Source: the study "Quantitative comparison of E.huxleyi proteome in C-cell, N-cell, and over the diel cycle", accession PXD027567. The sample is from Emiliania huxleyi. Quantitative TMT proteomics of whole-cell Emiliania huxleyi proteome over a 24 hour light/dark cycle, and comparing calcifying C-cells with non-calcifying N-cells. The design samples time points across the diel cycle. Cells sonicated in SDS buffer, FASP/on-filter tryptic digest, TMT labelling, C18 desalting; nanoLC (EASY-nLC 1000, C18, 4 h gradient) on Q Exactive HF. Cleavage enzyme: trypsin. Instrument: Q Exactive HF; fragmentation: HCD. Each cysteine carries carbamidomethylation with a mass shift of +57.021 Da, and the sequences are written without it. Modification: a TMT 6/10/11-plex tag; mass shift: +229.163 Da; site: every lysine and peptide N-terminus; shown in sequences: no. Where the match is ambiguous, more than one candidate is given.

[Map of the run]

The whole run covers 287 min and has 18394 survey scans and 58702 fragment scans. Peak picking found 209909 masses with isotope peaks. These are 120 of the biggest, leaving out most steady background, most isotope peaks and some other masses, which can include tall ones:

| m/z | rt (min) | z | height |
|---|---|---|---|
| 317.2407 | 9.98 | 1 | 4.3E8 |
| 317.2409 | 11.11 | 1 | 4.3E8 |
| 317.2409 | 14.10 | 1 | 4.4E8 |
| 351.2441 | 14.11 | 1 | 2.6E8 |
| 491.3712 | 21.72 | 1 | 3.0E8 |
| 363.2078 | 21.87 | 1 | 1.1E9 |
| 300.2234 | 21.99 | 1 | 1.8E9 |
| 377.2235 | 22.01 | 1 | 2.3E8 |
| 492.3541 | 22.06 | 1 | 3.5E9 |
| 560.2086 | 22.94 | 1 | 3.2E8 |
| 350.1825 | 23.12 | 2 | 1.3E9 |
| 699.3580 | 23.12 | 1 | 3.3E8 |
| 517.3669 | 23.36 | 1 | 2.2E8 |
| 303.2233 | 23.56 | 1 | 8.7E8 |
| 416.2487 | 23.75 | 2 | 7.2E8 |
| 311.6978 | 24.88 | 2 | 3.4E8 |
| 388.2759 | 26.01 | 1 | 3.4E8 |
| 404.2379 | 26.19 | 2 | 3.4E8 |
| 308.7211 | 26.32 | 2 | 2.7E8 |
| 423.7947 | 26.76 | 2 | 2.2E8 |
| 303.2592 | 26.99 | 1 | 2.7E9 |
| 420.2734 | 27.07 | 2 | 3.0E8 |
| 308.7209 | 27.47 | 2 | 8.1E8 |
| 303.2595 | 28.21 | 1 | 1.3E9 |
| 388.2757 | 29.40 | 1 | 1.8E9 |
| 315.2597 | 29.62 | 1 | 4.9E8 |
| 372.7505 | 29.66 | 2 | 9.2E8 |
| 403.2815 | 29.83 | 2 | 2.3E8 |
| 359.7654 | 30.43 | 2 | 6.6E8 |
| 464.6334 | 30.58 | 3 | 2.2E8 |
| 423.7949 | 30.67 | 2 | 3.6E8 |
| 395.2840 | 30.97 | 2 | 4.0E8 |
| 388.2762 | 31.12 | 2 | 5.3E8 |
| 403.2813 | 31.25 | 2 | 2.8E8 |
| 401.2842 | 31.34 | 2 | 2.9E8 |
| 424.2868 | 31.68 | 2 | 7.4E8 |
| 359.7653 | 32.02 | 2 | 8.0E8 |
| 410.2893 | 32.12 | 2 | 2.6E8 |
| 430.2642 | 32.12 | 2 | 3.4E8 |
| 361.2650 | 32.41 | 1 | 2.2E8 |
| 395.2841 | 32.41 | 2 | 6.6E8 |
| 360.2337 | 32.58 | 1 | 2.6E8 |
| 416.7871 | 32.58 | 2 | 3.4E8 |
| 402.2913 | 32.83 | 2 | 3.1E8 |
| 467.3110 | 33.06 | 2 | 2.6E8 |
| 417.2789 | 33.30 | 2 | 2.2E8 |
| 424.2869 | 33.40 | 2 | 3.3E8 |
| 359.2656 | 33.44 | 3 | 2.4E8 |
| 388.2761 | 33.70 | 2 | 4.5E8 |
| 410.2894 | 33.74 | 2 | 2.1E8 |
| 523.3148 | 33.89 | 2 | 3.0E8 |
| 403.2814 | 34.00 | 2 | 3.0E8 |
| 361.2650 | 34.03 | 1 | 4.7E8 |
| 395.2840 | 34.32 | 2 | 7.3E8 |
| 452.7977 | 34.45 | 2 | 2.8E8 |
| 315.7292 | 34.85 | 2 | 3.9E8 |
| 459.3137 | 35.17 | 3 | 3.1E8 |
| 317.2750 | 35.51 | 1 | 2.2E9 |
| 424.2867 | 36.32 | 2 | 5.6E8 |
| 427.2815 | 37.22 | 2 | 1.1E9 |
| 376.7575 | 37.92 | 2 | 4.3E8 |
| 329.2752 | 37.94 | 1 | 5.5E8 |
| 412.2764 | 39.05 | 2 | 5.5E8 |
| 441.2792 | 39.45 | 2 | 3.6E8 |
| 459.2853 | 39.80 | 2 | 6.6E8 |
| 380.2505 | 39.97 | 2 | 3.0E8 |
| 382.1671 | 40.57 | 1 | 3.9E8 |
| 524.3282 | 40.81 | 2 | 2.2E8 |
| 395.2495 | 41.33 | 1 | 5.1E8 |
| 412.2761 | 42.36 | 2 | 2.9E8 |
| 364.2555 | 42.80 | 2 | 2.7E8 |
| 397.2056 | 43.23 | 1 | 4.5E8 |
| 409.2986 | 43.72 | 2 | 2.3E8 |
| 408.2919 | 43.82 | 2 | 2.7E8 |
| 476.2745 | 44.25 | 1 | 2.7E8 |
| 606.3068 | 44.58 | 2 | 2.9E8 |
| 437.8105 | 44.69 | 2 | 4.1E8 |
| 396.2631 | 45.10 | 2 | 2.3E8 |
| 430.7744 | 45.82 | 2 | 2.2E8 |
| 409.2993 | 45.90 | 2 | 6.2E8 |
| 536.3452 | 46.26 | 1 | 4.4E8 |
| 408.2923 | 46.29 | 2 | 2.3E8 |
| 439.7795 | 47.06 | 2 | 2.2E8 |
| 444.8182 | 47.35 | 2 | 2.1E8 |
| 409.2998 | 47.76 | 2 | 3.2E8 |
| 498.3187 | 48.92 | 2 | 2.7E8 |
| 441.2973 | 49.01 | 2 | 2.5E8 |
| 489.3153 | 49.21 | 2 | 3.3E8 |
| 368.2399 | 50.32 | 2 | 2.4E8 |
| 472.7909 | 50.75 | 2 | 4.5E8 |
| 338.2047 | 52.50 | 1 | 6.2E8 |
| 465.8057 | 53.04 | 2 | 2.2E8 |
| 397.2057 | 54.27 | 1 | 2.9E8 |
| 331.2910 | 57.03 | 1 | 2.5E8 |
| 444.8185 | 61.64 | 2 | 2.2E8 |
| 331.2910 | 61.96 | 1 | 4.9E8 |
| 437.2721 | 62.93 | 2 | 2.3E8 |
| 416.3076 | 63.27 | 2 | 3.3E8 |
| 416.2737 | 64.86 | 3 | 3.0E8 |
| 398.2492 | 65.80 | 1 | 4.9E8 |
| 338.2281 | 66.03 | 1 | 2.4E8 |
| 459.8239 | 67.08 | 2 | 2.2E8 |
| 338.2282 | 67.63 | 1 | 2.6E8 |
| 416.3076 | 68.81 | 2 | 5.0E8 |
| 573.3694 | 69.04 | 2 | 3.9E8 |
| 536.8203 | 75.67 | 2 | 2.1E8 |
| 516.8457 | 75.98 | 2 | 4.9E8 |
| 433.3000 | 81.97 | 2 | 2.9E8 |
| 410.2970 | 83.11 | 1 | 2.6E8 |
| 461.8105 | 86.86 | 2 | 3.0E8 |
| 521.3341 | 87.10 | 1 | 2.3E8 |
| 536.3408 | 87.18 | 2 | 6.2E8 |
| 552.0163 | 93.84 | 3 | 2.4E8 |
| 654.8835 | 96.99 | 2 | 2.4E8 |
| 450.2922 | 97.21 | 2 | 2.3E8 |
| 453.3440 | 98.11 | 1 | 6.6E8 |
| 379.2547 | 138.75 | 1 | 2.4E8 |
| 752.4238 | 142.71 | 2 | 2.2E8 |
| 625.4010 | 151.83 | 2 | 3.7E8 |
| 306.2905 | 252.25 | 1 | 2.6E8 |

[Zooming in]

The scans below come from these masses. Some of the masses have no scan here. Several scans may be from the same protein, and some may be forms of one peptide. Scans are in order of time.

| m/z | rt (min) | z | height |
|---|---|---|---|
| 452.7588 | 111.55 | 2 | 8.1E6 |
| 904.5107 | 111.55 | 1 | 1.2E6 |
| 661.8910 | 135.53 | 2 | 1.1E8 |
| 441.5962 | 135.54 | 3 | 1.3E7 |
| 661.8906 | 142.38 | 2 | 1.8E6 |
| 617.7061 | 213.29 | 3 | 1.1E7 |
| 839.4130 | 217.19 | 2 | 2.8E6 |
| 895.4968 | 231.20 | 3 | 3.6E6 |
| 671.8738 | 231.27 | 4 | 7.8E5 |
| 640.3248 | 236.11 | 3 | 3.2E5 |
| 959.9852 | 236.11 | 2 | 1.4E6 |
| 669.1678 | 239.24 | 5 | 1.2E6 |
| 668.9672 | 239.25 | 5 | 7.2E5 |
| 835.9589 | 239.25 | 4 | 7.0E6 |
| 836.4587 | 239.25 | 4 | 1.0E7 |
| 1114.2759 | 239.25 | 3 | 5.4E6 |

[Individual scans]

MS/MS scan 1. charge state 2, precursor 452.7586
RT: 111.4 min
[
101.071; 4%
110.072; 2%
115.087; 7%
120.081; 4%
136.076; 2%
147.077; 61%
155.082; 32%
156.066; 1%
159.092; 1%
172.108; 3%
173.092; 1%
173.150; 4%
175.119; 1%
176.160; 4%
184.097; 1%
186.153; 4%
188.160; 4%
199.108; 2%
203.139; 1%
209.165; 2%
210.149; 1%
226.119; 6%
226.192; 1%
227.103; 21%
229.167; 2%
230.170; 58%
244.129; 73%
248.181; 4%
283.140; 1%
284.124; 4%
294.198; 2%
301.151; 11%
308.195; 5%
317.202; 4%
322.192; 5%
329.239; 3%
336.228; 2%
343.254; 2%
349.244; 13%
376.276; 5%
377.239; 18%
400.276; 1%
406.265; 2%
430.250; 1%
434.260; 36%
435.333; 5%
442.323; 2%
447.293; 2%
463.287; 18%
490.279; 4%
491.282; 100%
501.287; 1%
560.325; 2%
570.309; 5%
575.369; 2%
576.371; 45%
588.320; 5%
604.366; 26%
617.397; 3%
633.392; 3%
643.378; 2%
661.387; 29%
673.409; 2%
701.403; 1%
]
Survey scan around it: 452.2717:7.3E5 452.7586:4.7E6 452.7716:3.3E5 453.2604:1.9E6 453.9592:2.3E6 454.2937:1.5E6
Labelled peaks:
* 101.07 = Q immonium
* 120.08 = F immonium
* 147.08 = y1
* 155.08 = internal GP
* 226.12 = y2-H2O
* 227.10 = y2-NH3
* 230.17 = cleaved tag
* 244.13 = y2
* 283.14 = y3-H2O
* 284.12 = y3-NH3
* 301.15 = y3
* 349.24 = a1
* 377.24 = b1
* 406.27 = a2
* 434.26 = b2
* 463.29 = a3
* 491.28 = b3
* 576.37 = a4
* 604.37 = b4
* 633.39 = a5
* 643.38 = b5-H2O
* 661.39 = b5
Interpretation: FGGIGPQ
Confidence in the match: 0.99
Next best: none
Source protein: Light harvesting protein (Lhcf14, R1EIA6)

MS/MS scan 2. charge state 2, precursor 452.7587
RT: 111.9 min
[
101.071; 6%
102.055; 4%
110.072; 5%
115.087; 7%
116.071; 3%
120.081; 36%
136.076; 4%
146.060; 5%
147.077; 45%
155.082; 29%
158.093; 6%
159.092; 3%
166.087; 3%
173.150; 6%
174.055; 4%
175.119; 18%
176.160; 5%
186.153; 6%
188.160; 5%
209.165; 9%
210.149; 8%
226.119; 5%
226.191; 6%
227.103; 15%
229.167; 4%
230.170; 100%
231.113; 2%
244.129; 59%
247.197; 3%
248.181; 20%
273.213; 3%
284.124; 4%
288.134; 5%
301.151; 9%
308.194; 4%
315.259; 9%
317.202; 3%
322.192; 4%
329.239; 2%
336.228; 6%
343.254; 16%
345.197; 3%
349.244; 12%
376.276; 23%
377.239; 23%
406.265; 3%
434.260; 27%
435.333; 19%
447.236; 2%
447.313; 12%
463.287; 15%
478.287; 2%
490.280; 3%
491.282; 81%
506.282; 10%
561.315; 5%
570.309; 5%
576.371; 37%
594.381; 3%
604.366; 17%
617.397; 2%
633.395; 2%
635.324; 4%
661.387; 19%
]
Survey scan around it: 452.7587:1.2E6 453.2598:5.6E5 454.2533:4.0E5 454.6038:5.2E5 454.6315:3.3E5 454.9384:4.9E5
The same precursor as scan 1. Shared peaks include that scan's b1, b2, b3, b4, b5, y1, y2 and y3.
Labelled peaks:
* 101.07 = Q immonium
* 120.08 = F immonium
* 147.08 = y1
* 155.08 = internal GP
* 226.12 = y2-H2O
* 227.10 = y2-NH3
* 230.17 = cleaved tag
* 244.13 = y2
* 284.12 = y3-NH3
* 301.15 = y3
* 349.24 = a1
* 377.24 = b1
* 406.27 = a2
* 434.26 = b2
* 463.29 = a3
* 491.28 = b3
* 576.37 = a4
* 604.37 = b4
* 633.40 = a5
* 661.39 = b5
Interpretation: FGGIGPQ
Confidence in the match: 0.98
Next best: none
Source protein: Light harvesting protein (Lhcf14, R1EIA6)

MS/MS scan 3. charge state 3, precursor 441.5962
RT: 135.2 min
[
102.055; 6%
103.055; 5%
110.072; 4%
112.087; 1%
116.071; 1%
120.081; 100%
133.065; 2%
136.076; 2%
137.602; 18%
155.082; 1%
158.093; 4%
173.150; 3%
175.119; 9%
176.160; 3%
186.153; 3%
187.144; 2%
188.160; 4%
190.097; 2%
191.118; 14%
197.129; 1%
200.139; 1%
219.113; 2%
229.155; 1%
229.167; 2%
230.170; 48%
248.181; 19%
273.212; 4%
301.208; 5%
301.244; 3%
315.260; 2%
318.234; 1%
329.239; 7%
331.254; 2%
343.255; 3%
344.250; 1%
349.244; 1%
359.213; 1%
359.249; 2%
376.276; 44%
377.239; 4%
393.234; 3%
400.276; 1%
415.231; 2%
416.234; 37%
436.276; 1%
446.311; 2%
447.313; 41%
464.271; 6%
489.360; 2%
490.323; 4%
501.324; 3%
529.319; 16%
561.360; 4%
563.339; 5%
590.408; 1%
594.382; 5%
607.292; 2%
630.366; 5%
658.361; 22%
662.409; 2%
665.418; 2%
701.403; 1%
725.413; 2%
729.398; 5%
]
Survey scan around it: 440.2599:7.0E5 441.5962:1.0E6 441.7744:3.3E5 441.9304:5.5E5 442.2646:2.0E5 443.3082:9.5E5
Labelled peaks:
* 102.06 = E immonium
* 120.08 = F immonium
* 191.12 = internal AF-CO
* 219.11 = internal AF
* 230.17 = cleaved tag
* 273.21 = a1
* 301.21 = b1
* 359.25 = y1-NH3
* 376.28 = y1
* 416.23 = b2
* 447.31 = y2
* 501.32 = a3
* 529.32 = b3
* 594.38 = y3
* 630.37 = a4
* 658.36 = b4
* 665.42 = y4
* 701.40 = a5
* 729.40 = b5
Interpretation: ADLEAFAK
Confidence in the match: 0.99
Next best: none
Source protein: Light harvesting protein (Lhcf14, R1EIA6)

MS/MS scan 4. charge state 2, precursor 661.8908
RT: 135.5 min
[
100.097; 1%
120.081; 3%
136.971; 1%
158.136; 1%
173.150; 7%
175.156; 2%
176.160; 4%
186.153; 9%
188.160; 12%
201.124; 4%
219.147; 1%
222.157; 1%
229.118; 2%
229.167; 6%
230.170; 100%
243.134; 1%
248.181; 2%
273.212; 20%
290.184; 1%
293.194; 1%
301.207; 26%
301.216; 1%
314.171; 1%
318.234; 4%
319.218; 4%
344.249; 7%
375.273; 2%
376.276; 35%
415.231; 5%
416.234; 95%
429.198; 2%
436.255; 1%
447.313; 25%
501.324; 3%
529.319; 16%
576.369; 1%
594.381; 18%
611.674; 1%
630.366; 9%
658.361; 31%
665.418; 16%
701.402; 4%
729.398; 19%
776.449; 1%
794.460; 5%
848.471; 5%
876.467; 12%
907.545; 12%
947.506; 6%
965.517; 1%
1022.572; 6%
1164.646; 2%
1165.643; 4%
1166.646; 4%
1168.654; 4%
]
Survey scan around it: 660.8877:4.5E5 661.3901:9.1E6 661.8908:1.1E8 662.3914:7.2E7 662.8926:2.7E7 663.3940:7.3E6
Same neutral mass as scan 3, at another charge and at about the same time. Shared peaks include that scan's b2, b3, b4, b5, y1, y2, y3 and y4.
Labelled peaks:
* 120.08 = F immonium
* 201.12 = internal DL-CO
* 229.12 = internal DL
* 230.17 = cleaved tag
* 243.13 = internal LE
* 273.21 = a1
* 301.21 = b1
* 314.17 = internal LEA
* 376.28 = y1
* 416.23 = b2
* 429.20 = internal DLEA
* 447.31 = y2
* 501.32 = a3
* 529.32 = b3
* 576.37 = y3-H2O
* 594.38 = y3
* 630.37 = a4
* 658.36 = b4
* 665.42 = y4
* 701.40 = a5
* 729.40 = b5
* 776.45 = y5-H2O
* 794.46 = y5
* 848.47 = a6
* 876.47 = b6
* 907.55 = y6
* 947.51 = b7
* 1022.57 = y7
Interpretation: ADLEAFAK
Confidence in the match: 0.99
Next best: none
Source protein: Light harvesting protein (Lhcf14, R1EIA6)

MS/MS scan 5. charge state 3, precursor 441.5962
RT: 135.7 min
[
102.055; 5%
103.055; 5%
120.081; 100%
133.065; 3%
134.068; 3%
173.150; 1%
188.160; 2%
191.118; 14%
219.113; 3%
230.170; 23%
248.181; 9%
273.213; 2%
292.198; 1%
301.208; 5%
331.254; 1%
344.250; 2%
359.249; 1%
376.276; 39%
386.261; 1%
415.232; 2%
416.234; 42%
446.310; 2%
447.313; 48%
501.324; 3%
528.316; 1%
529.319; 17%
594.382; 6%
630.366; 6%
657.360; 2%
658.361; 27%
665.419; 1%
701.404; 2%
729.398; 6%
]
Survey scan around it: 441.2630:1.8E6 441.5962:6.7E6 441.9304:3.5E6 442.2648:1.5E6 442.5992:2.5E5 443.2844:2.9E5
The same precursor as scan 3. The peaks in common include that scan's b2, b3, b4, b5, y1, y2, y3 and y4.
Labelled peaks:
* 102.06 = E immonium
* 120.08 = F immonium
* 191.12 = internal AF-CO
* 219.11 = internal AF
* 230.17 = cleaved tag
* 273.21 = a1
* 301.21 = b1
* 359.25 = y1-NH3
* 376.28 = y1
* 416.23 = b2
* 447.31 = y2
* 501.32 = a3
* 529.32 = b3
* 594.38 = y3
* 630.37 = a4
* 658.36 = b4
* 665.42 = y4
* 701.40 = a5
* 729.40 = b5
Interpretation: ADLEAFAK
Confidence in the match: 0.99
Next best: none
Source protein: Light harvesting protein (Lhcf14, R1EIA6)

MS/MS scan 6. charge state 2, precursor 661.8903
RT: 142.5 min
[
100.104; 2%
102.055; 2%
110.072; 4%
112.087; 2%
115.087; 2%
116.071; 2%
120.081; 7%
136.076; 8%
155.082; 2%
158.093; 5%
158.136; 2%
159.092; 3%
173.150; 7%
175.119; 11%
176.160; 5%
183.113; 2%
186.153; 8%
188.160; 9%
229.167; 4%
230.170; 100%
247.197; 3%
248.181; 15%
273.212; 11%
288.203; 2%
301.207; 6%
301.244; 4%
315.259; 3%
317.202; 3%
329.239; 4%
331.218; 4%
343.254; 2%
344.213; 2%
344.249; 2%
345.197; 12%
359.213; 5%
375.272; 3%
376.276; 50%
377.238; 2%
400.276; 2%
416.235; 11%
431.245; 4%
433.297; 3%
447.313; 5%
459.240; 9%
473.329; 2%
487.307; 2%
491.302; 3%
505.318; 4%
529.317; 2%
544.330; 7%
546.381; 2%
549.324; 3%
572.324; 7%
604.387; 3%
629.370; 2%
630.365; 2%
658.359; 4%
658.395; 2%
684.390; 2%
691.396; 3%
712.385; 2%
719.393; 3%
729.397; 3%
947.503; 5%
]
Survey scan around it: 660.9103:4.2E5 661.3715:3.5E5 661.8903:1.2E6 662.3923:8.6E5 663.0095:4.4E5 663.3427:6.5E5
Same neutral mass as scan 3, in a different charge state, but 7 min later. Recurring here: scan 3's b1, b2, b3, b4, b5, y1 and y2.
Labelled peaks:
* 102.06 = E immonium
* 120.08 = F immonium
* 230.17 = cleaved tag
* 273.21 = a1
* 301.21 = b1
* 376.28 = y1
* 416.24 = b2
* 447.31 = y2
* 529.32 = b3
* 630.37 = a4
* 658.36 = b4
* 729.40 = b5
* 947.50 = b7
Interpretation: ADLEAFAK
Confidence in the match: 0.99
Next best: none
Source protein: Light harvesting protein (Lhcf14, R1EIA6)

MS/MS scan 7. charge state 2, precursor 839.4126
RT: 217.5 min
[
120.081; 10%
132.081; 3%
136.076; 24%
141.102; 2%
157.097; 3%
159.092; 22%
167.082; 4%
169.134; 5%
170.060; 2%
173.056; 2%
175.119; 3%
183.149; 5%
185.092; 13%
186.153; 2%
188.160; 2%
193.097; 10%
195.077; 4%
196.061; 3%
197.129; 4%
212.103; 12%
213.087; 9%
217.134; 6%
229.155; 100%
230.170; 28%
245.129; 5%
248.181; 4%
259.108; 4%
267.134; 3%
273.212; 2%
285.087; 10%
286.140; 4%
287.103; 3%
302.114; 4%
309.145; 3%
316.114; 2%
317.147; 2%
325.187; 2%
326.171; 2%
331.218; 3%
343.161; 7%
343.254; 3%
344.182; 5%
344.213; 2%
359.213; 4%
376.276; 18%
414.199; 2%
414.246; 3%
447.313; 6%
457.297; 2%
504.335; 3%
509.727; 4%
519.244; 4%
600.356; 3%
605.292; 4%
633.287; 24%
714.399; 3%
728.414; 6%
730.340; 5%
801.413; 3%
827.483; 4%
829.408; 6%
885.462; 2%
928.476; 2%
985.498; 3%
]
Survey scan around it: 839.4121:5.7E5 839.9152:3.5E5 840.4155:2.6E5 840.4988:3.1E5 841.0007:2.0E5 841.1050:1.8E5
Labelled peaks:
* 136.08 = Y immonium
* 157.10 = internal VG
* 159.09 = W immonium
* 169.13 = internal PV-CO
* 185.09 = internal DP-CO
* 197.13 = internal PV
* 212.10 = internal NP
* 213.09 = internal DP
* 229.16 = y2
* 230.17 = cleaved tag
* 302.11 = internal WD
* 326.17 = y3-H2O
* 331.22 = a1
* 344.18 = y3
* 359.21 = b1
* 519.24 = b2
* 605.29 = a3
* 633.29 = b3
* 730.34 = b4
* 801.41 = a5
* 829.41 = b5
* 928.48 = b6
* 985.50 = b7
Interpretation: ECNPVVGYWDPL
Confidence in the match: 0.99
Next best: none
Source protein: Light harvesting protein (Lhcf14, R1EIA6)

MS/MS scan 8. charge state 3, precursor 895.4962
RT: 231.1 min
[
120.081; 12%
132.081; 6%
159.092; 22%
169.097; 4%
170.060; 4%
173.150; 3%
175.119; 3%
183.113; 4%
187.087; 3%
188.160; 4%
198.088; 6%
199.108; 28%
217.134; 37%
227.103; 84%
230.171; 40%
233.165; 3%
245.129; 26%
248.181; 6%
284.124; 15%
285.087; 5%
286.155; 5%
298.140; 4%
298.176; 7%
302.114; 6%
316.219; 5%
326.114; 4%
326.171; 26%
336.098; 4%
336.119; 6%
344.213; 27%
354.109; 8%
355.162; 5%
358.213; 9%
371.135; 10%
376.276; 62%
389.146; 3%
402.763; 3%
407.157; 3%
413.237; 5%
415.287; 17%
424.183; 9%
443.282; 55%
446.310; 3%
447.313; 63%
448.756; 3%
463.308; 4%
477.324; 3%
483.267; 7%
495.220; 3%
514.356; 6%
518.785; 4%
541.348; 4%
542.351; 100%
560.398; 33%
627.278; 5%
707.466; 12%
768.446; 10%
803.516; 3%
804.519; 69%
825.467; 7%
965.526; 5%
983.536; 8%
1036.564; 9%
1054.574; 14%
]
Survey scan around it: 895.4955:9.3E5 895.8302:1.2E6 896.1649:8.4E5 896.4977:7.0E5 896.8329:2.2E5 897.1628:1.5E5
Labelled peaks:
* 120.08 = F immonium
* 159.09 = W immonium
* 169.10 = internal AP
* 199.11 = internal PE-CO
* 217.13 = internal PF-CO
* 227.10 = internal PE
* 230.17 = cleaved tag
* 245.13 = internal PF
* 284.12 = internal PEG
* 286.16 = internal VW
* 298.14 = internal APE
* 298.18 = internal SIP
* 302.11 = internal WD
* 316.22 = a1
* 326.17 = internal VPE
* 344.21 = b1
* 355.16 = internal PEGA
* 358.21 = internal IPF
* 371.14 = internal WDS-H2O
* 376.28 = y1
* 389.15 = internal WDS
* 402.76 = y5 2+
* 415.29 = a2
* 443.28 = b2
* 447.31 = y2
* 514.36 = a3
* 542.35 = b3
* 560.40 = y3
* 627.28 = internal PEVWD
* 707.47 = y4
* 768.45 = b5
* 804.52 = y5
* 825.47 = b6
* 965.53 = b8-H2O
* 983.54 = b8
* 1036.56 = b9-H2O
* 1054.57 = b9
Interpretation: NVVPEGASAPEVWDSIPFLAK
Confidence in the match: 0.99
Next best: none
Source protein: Light harvesting protein (Lhcf14, R1EIA6)

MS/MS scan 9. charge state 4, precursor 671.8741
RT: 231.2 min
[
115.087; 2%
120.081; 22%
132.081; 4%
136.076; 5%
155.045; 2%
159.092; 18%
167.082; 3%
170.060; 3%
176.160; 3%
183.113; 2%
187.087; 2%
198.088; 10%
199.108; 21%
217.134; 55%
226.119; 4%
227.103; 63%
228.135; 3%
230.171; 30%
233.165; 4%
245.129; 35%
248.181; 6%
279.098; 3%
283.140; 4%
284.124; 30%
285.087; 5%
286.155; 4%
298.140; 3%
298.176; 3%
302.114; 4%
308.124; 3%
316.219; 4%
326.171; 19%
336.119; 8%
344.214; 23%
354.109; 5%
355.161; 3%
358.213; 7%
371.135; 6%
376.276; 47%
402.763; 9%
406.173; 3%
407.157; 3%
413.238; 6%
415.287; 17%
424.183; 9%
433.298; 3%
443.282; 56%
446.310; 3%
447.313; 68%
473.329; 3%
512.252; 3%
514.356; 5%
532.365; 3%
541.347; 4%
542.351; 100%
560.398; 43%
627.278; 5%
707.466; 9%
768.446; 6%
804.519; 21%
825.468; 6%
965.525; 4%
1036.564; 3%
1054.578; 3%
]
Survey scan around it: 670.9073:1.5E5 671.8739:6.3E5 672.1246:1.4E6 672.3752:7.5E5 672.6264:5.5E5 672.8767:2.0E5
The same neutral mass as scan 8, at another charge and at about the same time. Recurring here: scan 8's b6, b9, y1, y2, y3, y4, y5 and y5 2+.
Labelled peaks:
* 120.08 = F immonium
* 159.09 = W immonium
* 199.11 = internal PE-CO
* 217.13 = internal PF-CO
* 227.10 = internal PE
* 230.17 = cleaved tag
* 245.13 = internal PF
* 284.12 = internal PEG
* 286.16 = internal VW
* 298.14 = internal APE
* 298.18 = internal SIP
* 302.11 = internal WD
* 316.22 = a1
* 326.17 = internal VPE
* 344.21 = b1
* 355.16 = internal PEGA
* 358.21 = internal IPF
* 376.28 = y1
* 402.76 = y5 2+
* 415.29 = a2
* 443.28 = b2
* 447.31 = y2
* 512.25 = internal PEVW
* 514.36 = a3
* 542.35 = b3
* 560.40 = y3
* 627.28 = internal PEVWD
* 707.47 = y4
* 768.45 = b5
* 804.52 = y5
* 825.47 = b6
* 965.53 = b8-H2O
* 1036.56 = b9-H2O
* 1054.58 = b9
Interpretation: NVVPEGASAPEVWDSIPFLAK
Confidence in the match: 0.99
Next best: none
Source protein: Light harvesting protein (Lhcf14, R1EIA6)

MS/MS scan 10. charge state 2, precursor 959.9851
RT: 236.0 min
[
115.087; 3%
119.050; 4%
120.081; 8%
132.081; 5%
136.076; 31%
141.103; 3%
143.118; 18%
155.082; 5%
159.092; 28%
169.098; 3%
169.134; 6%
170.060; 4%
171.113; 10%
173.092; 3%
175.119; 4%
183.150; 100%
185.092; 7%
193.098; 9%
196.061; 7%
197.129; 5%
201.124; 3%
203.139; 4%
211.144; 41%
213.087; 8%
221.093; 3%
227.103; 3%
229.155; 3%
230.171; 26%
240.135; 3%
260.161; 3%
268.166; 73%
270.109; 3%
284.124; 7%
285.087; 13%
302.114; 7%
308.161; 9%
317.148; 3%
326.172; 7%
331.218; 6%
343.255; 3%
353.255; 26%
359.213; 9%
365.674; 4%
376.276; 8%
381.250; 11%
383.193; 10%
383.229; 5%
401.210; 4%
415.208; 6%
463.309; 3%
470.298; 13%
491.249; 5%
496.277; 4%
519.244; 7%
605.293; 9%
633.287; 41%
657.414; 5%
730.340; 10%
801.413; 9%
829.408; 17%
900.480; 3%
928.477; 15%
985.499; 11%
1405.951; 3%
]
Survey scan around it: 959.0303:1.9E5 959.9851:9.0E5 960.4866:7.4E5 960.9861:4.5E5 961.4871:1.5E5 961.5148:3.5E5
Relative to scan 7, this peptide measures about 241.14 Da heavier. Recurring here: that scan's b1, b2, b3, b4, b5, b6 and b7. Moved by the same mass: scan 7's y2 to 470.30 (y5 here).
Labelled peaks:
* 136.08 = Y immonium
* 159.09 = W immonium
* 203.14 = y2
* 230.17 = cleaved tag
* 260.16 = y3
* 268.17 = internal PLG
* 326.17 = internal DPL
* 331.22 = a1
* 359.21 = b1
* 381.25 = internal PLGL
* 383.19 = internal DPLG
* 470.30 = y5
* 491.25 = a2
* 519.24 = b2
* 605.29 = a3
* 633.29 = b3
* 730.34 = b4
* 801.41 = a5
* 829.41 = b5
* 900.48 = a6
* 928.48 = b6
* 985.50 = b7
Interpretation: ECNPVVGYWDPLGLA
Confidence in the match: 0.99
Next best: none
Source protein: Light harvesting protein (Lhcf14, R1EIA6)

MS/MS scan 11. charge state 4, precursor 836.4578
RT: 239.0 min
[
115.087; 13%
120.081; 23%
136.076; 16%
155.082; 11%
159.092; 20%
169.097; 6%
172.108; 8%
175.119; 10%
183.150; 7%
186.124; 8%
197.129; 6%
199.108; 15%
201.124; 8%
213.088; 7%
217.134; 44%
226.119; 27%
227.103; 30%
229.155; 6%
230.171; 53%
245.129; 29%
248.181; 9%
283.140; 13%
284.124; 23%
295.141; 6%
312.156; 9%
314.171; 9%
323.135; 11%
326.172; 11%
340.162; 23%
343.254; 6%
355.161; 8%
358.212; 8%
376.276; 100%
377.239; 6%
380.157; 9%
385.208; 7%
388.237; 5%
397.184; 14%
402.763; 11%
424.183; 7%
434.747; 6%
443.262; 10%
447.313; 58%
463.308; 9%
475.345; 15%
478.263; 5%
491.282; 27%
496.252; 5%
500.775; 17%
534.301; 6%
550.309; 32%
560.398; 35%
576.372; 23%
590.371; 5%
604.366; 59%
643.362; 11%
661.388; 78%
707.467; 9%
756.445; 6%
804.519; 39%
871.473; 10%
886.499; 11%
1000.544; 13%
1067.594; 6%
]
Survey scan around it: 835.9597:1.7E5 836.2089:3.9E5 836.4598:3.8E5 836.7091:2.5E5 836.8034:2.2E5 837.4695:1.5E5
Labelled peaks:
* 120.08 = F immonium
* 155.08 = internal GP
* 159.09 = W immonium
* 169.10 = internal AP
* 197.13 = internal VP
* 199.11 = internal PE-CO
* 201.12 = internal SI
* 217.13 = internal PF-CO
* 226.12 = internal PQ
* 227.10 = internal PE
* 230.17 = cleaved tag
* 245.13 = internal PF
* 283.14 = internal GPQ
* 284.12 = internal PEG
* 326.17 = internal VPE
* 340.16 = internal PQN
* 355.16 = internal PEGA
* 358.21 = internal IPF
* 376.28 = y1
* 377.24 = b1
* 397.18 = internal GPQN
* 402.76 = y5 2+
* 447.31 = y2
* 491.28 = b3
* 560.40 = y3
* 576.37 = a4
* 604.37 = b4
* 661.39 = b5
* 707.47 = y4
* 804.52 = y5
* 886.50 = b7
* 1000.54 = b8
Interpretation: FGGIGPQNVVPEGASAPEVWDSIPFLAK picked at isotope +2
Confidence in the match: 0.90
Next best: none
Source protein: Light harvesting protein (Lhcf14, R1EIA6)

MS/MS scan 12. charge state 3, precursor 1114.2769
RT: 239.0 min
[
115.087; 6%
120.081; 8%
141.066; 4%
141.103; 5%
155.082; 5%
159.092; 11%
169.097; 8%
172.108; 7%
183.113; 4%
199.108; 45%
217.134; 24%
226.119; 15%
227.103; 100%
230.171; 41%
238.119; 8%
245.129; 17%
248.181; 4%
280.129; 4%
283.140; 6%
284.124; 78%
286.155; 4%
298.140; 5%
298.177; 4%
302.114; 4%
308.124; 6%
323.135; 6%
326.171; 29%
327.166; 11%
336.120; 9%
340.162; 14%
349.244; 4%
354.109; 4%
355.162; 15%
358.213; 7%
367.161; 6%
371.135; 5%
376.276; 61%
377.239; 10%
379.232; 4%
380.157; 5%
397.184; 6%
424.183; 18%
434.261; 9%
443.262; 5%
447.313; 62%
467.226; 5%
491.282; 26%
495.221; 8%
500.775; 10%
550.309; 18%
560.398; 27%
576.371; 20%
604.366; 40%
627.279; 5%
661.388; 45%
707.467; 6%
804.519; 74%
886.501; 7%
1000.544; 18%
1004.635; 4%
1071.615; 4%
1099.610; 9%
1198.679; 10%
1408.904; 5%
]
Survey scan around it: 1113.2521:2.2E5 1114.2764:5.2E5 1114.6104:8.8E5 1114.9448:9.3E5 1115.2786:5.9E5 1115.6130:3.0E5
Relative to scan 9, the neutral mass is about 656.34 Da heavier. Recurring here: that scan's y1, y2, y3, y4 and y5. Moved by the same mass: scan 9's b1 to 1000.54 (b8 here), b2 to 1099.61 (b9 here), b3 to 1198.68 (b10 here).
Labelled peaks:
* 120.08 = F immonium
* 141.10 = internal AP-CO
* 155.08 = internal GP
* 159.09 = W immonium
* 169.10 = internal AP
* 199.11 = internal PE-CO
* 217.13 = internal PF-CO
* 226.12 = internal PQ
* 227.10 = internal PE
* 230.17 = cleaved tag
* 245.13 = internal PF
* 280.13 = internal APE-H2O
* 283.14 = internal GPQ
* 284.12 = internal PEG
* 286.16 = internal VW
* 298.14 = internal APE
* 298.18 = internal SIP
* 302.11 = internal WD
* 326.17 = internal VPE
* 327.17 = internal ASAP
* 340.16 = internal PQN
* 349.24 = a1
* 355.16 = internal PEGA
* 358.21 = internal IPF
* 376.28 = y1
* 377.24 = b1
* 397.18 = internal GPQN
* 434.26 = b2
* 447.31 = y2
* 491.28 = b3
* 560.40 = y3
* 576.37 = a4
* 604.37 = b4
* 627.28 = internal PEVWD
* 661.39 = b5
* 707.47 = y4
* 804.52 = y5
* 886.50 = b7
* 1000.54 = b8
* 1004.64 = y7
* 1071.62 = a9
* 1099.61 = b9
* 1198.68 = b10
Interpretation: FGGIGPQNVVPEGASAPEVWDSIPFLAK
Confidence in the match: 0.99
Next best: none
Source protein: Light harvesting protein (Lhcf14, R1EIA6)

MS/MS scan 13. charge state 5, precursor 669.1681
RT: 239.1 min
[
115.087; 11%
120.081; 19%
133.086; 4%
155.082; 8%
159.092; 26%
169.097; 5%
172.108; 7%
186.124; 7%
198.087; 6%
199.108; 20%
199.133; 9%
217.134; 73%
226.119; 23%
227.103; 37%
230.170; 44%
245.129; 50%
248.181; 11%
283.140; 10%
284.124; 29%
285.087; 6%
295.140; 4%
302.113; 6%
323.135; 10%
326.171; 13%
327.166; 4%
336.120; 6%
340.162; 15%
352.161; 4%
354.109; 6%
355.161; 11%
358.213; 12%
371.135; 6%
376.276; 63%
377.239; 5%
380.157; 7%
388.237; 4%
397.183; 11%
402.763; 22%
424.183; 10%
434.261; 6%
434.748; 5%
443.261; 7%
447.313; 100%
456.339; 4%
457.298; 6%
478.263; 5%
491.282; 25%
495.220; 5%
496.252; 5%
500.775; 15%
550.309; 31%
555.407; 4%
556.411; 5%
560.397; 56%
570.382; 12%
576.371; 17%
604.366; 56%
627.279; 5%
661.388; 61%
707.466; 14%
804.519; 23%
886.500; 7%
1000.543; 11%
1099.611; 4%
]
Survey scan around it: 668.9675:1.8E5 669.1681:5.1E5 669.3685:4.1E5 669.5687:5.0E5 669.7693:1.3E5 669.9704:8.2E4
Labelled peaks:
* 120.08 = F immonium
* 155.08 = internal GP
* 159.09 = W immonium
* 169.10 = internal AP
* 199.11 = internal PE-CO
* 217.13 = internal PF-CO
* 226.12 = internal PQ
* 227.10 = internal PE
* 230.17 = cleaved tag
* 245.13 = internal PF
* 283.14 = internal GPQ
* 284.12 = internal PEG
* 302.11 = internal WD
* 326.17 = internal VPE
* 327.17 = internal ASAP
* 340.16 = internal PQN
* 355.16 = internal PEGA
* 358.21 = internal IPF
* 376.28 = y1
* 377.24 = b1
* 397.18 = internal GPQN
* 402.76 = y5 2+
* 434.26 = b2
* 447.31 = y2
* 491.28 = b3
* 560.40 = y3
* 576.37 = a4
* 604.37 = b4
* 627.28 = internal PEVWD
* 661.39 = b5
* 707.47 = y4
* 804.52 = y5
* 886.50 = b7
* 1000.54 = b8
* 1099.61 = b9
Interpretation: FGGIGPQNVVPEGASAPEVWDSIPFLAK picked at isotope +1
Confidence in the match: 0.90
Next best: none
Source protein: Light harvesting protein (Lhcf14, R1EIA6)

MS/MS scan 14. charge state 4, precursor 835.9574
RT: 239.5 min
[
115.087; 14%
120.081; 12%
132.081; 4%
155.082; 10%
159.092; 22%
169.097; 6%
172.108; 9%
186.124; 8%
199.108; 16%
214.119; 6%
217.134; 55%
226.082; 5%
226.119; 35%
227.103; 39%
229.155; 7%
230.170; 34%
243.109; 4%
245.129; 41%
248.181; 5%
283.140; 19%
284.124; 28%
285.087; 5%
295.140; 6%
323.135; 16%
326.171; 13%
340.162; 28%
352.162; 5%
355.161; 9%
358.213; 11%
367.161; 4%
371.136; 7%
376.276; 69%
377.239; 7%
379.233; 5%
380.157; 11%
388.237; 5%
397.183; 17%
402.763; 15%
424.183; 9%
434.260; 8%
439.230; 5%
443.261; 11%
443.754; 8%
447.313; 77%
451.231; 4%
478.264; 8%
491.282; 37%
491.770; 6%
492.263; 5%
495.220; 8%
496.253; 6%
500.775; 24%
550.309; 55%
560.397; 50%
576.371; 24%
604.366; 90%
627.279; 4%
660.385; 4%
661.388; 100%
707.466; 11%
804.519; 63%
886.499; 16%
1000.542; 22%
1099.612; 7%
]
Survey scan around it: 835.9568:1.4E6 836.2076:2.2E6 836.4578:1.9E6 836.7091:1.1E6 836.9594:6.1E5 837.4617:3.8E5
Same neutral mass as scan 12, at another charge and at about the same time. Shared peaks include scan 12's b7, b8, b9, y1, y2, y3, y4 and y5.
Labelled peaks:
* 120.08 = F immonium
* 155.08 = internal GP
* 159.09 = W immonium
* 169.10 = internal AP
* 186.12 = internal NV-CO
* 199.11 = internal PE-CO
* 214.12 = internal NV
* 217.13 = internal PF-CO
* 226.12 = internal PQ
* 227.10 = internal PE
* 230.17 = cleaved tag
* 243.11 = internal QN
* 245.13 = internal PF
* 283.14 = internal GPQ
* 284.12 = internal PEG
* 326.17 = internal VPE
* 340.16 = internal PQN
* 355.16 = internal PEGA
* 358.21 = internal IPF
* 376.28 = y1
* 377.24 = b1
* 397.18 = internal GPQN
* 402.76 = y5 2+
* 434.26 = b2
* 439.23 = internal PQNV
* 447.31 = y2
* 491.28 = b3
* 560.40 = y3
* 576.37 = a4
* 604.37 = b4
* 627.28 = internal PEVWD
* 661.39 = b5
* 707.47 = y4
* 804.52 = y5
* 886.50 = b7
* 1000.54 = b8
* 1099.61 = b9
Interpretation: FGGIGPQNVVPEGASAPEVWDSIPFLAK
Confidence in the match: 0.90
Next best: none
Source protein: Light harvesting protein (Lhcf14, R1EIA6)

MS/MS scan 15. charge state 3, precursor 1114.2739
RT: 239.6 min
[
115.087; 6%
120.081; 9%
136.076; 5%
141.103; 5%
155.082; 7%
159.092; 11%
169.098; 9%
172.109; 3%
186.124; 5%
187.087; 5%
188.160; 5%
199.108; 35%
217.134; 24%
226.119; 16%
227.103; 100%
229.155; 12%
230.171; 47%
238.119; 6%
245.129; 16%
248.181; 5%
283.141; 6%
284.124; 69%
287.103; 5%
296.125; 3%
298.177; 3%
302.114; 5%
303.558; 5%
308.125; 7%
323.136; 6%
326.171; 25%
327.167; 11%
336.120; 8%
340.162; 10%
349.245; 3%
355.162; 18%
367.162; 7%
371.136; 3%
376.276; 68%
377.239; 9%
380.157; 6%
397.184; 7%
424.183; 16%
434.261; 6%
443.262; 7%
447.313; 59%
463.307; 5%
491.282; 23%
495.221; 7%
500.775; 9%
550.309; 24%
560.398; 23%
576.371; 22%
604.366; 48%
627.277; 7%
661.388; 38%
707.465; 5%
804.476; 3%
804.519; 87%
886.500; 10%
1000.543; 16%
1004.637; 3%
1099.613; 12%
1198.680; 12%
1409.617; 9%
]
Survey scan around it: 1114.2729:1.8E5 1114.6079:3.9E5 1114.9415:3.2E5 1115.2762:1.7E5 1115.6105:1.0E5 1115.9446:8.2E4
Same neutral mass as scan 14, in a different charge state and at about the same time. Shared peaks include that scan's b7, b8, b9, y1, y2, y3, y4 and y5.
Labelled peaks:
* 120.08 = F immonium
* 141.10 = internal AP-CO
* 155.08 = internal GP
* 159.09 = W immonium
* 169.10 = internal AP
* 199.11 = internal PE-CO
* 217.13 = internal PF-CO
* 226.12 = internal PQ
* 227.10 = internal PE
* 230.17 = cleaved tag
* 245.13 = internal PF
* 283.14 = internal GPQ
* 284.12 = internal PEG
* 298.18 = internal SIP
* 302.11 = internal WD
* 326.17 = internal VPE
* 327.17 = internal ASAP
* 340.16 = internal PQN
* 349.25 = a1
* 355.16 = internal PEGA
* 376.28 = y1
* 377.24 = b1
* 397.18 = internal GPQN
* 434.26 = b2
* 447.31 = y2
* 491.28 = b3
* 560.40 = y3
* 576.37 = a4
* 604.37 = b4
* 627.28 = internal PEVWD
* 661.39 = b5
* 707.47 = y4
* 804.52 = y5
* 886.50 = b7
* 1000.54 = b8
* 1004.64 = y7
* 1099.61 = b9
* 1198.68 = b10
Interpretation: FGGIGPQNVVPEGASAPEVWDSIPFLAK
Confidence in the match: 0.99
Next best: none
Source protein: Light harvesting protein (Lhcf14, R1EIA6)

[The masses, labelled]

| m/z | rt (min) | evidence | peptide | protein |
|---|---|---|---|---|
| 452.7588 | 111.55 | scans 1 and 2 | FGGIGPQ | Lhcf14 |
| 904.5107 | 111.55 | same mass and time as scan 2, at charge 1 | FGGIGPQ | Lhcf14 |
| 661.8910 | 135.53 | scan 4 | ADLEAFAK | Lhcf14 |
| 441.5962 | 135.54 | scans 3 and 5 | ADLEAFAK | Lhcf14 |
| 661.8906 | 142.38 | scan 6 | ADLEAFAK | Lhcf14 |
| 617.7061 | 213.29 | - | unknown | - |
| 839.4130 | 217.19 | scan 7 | ECNPVVGYWDPL | Lhcf14 |
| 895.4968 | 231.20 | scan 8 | NVVPEGASAPEVWDSIPFLAK | Lhcf14 |
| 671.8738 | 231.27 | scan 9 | NVVPEGASAPEVWDSIPFLAK | Lhcf14 |
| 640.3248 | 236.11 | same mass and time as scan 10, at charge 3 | ECNPVVGYWDPLGLA | Lhcf14 |
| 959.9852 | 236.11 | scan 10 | ECNPVVGYWDPLGLA | Lhcf14 |
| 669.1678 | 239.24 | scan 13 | FGGIGPQNVVPEGASAPEVWDSIPFLAK picked at isotope +1 | Lhcf14 |
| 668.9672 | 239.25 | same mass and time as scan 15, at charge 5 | FGGIGPQNVVPEGASAPEVWDSIPFLAK | Lhcf14 |
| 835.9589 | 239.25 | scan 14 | FGGIGPQNVVPEGASAPEVWDSIPFLAK | Lhcf14 |
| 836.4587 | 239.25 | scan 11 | FGGIGPQNVVPEGASAPEVWDSIPFLAK picked at isotope +2 | Lhcf14 |
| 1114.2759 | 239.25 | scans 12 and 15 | FGGIGPQNVVPEGASAPEVWDSIPFLAK | Lhcf14 |

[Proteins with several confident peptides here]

- Scans 1, 2, 3, 4, 5, 6, 7, 8, 9, 10, 11, 12, 13, 14 and 15: 6 peptides of Light harvesting protein (Lhcf14, R1EIA6). These scans cover residues 30-52 and 95-122 of its 255 residues.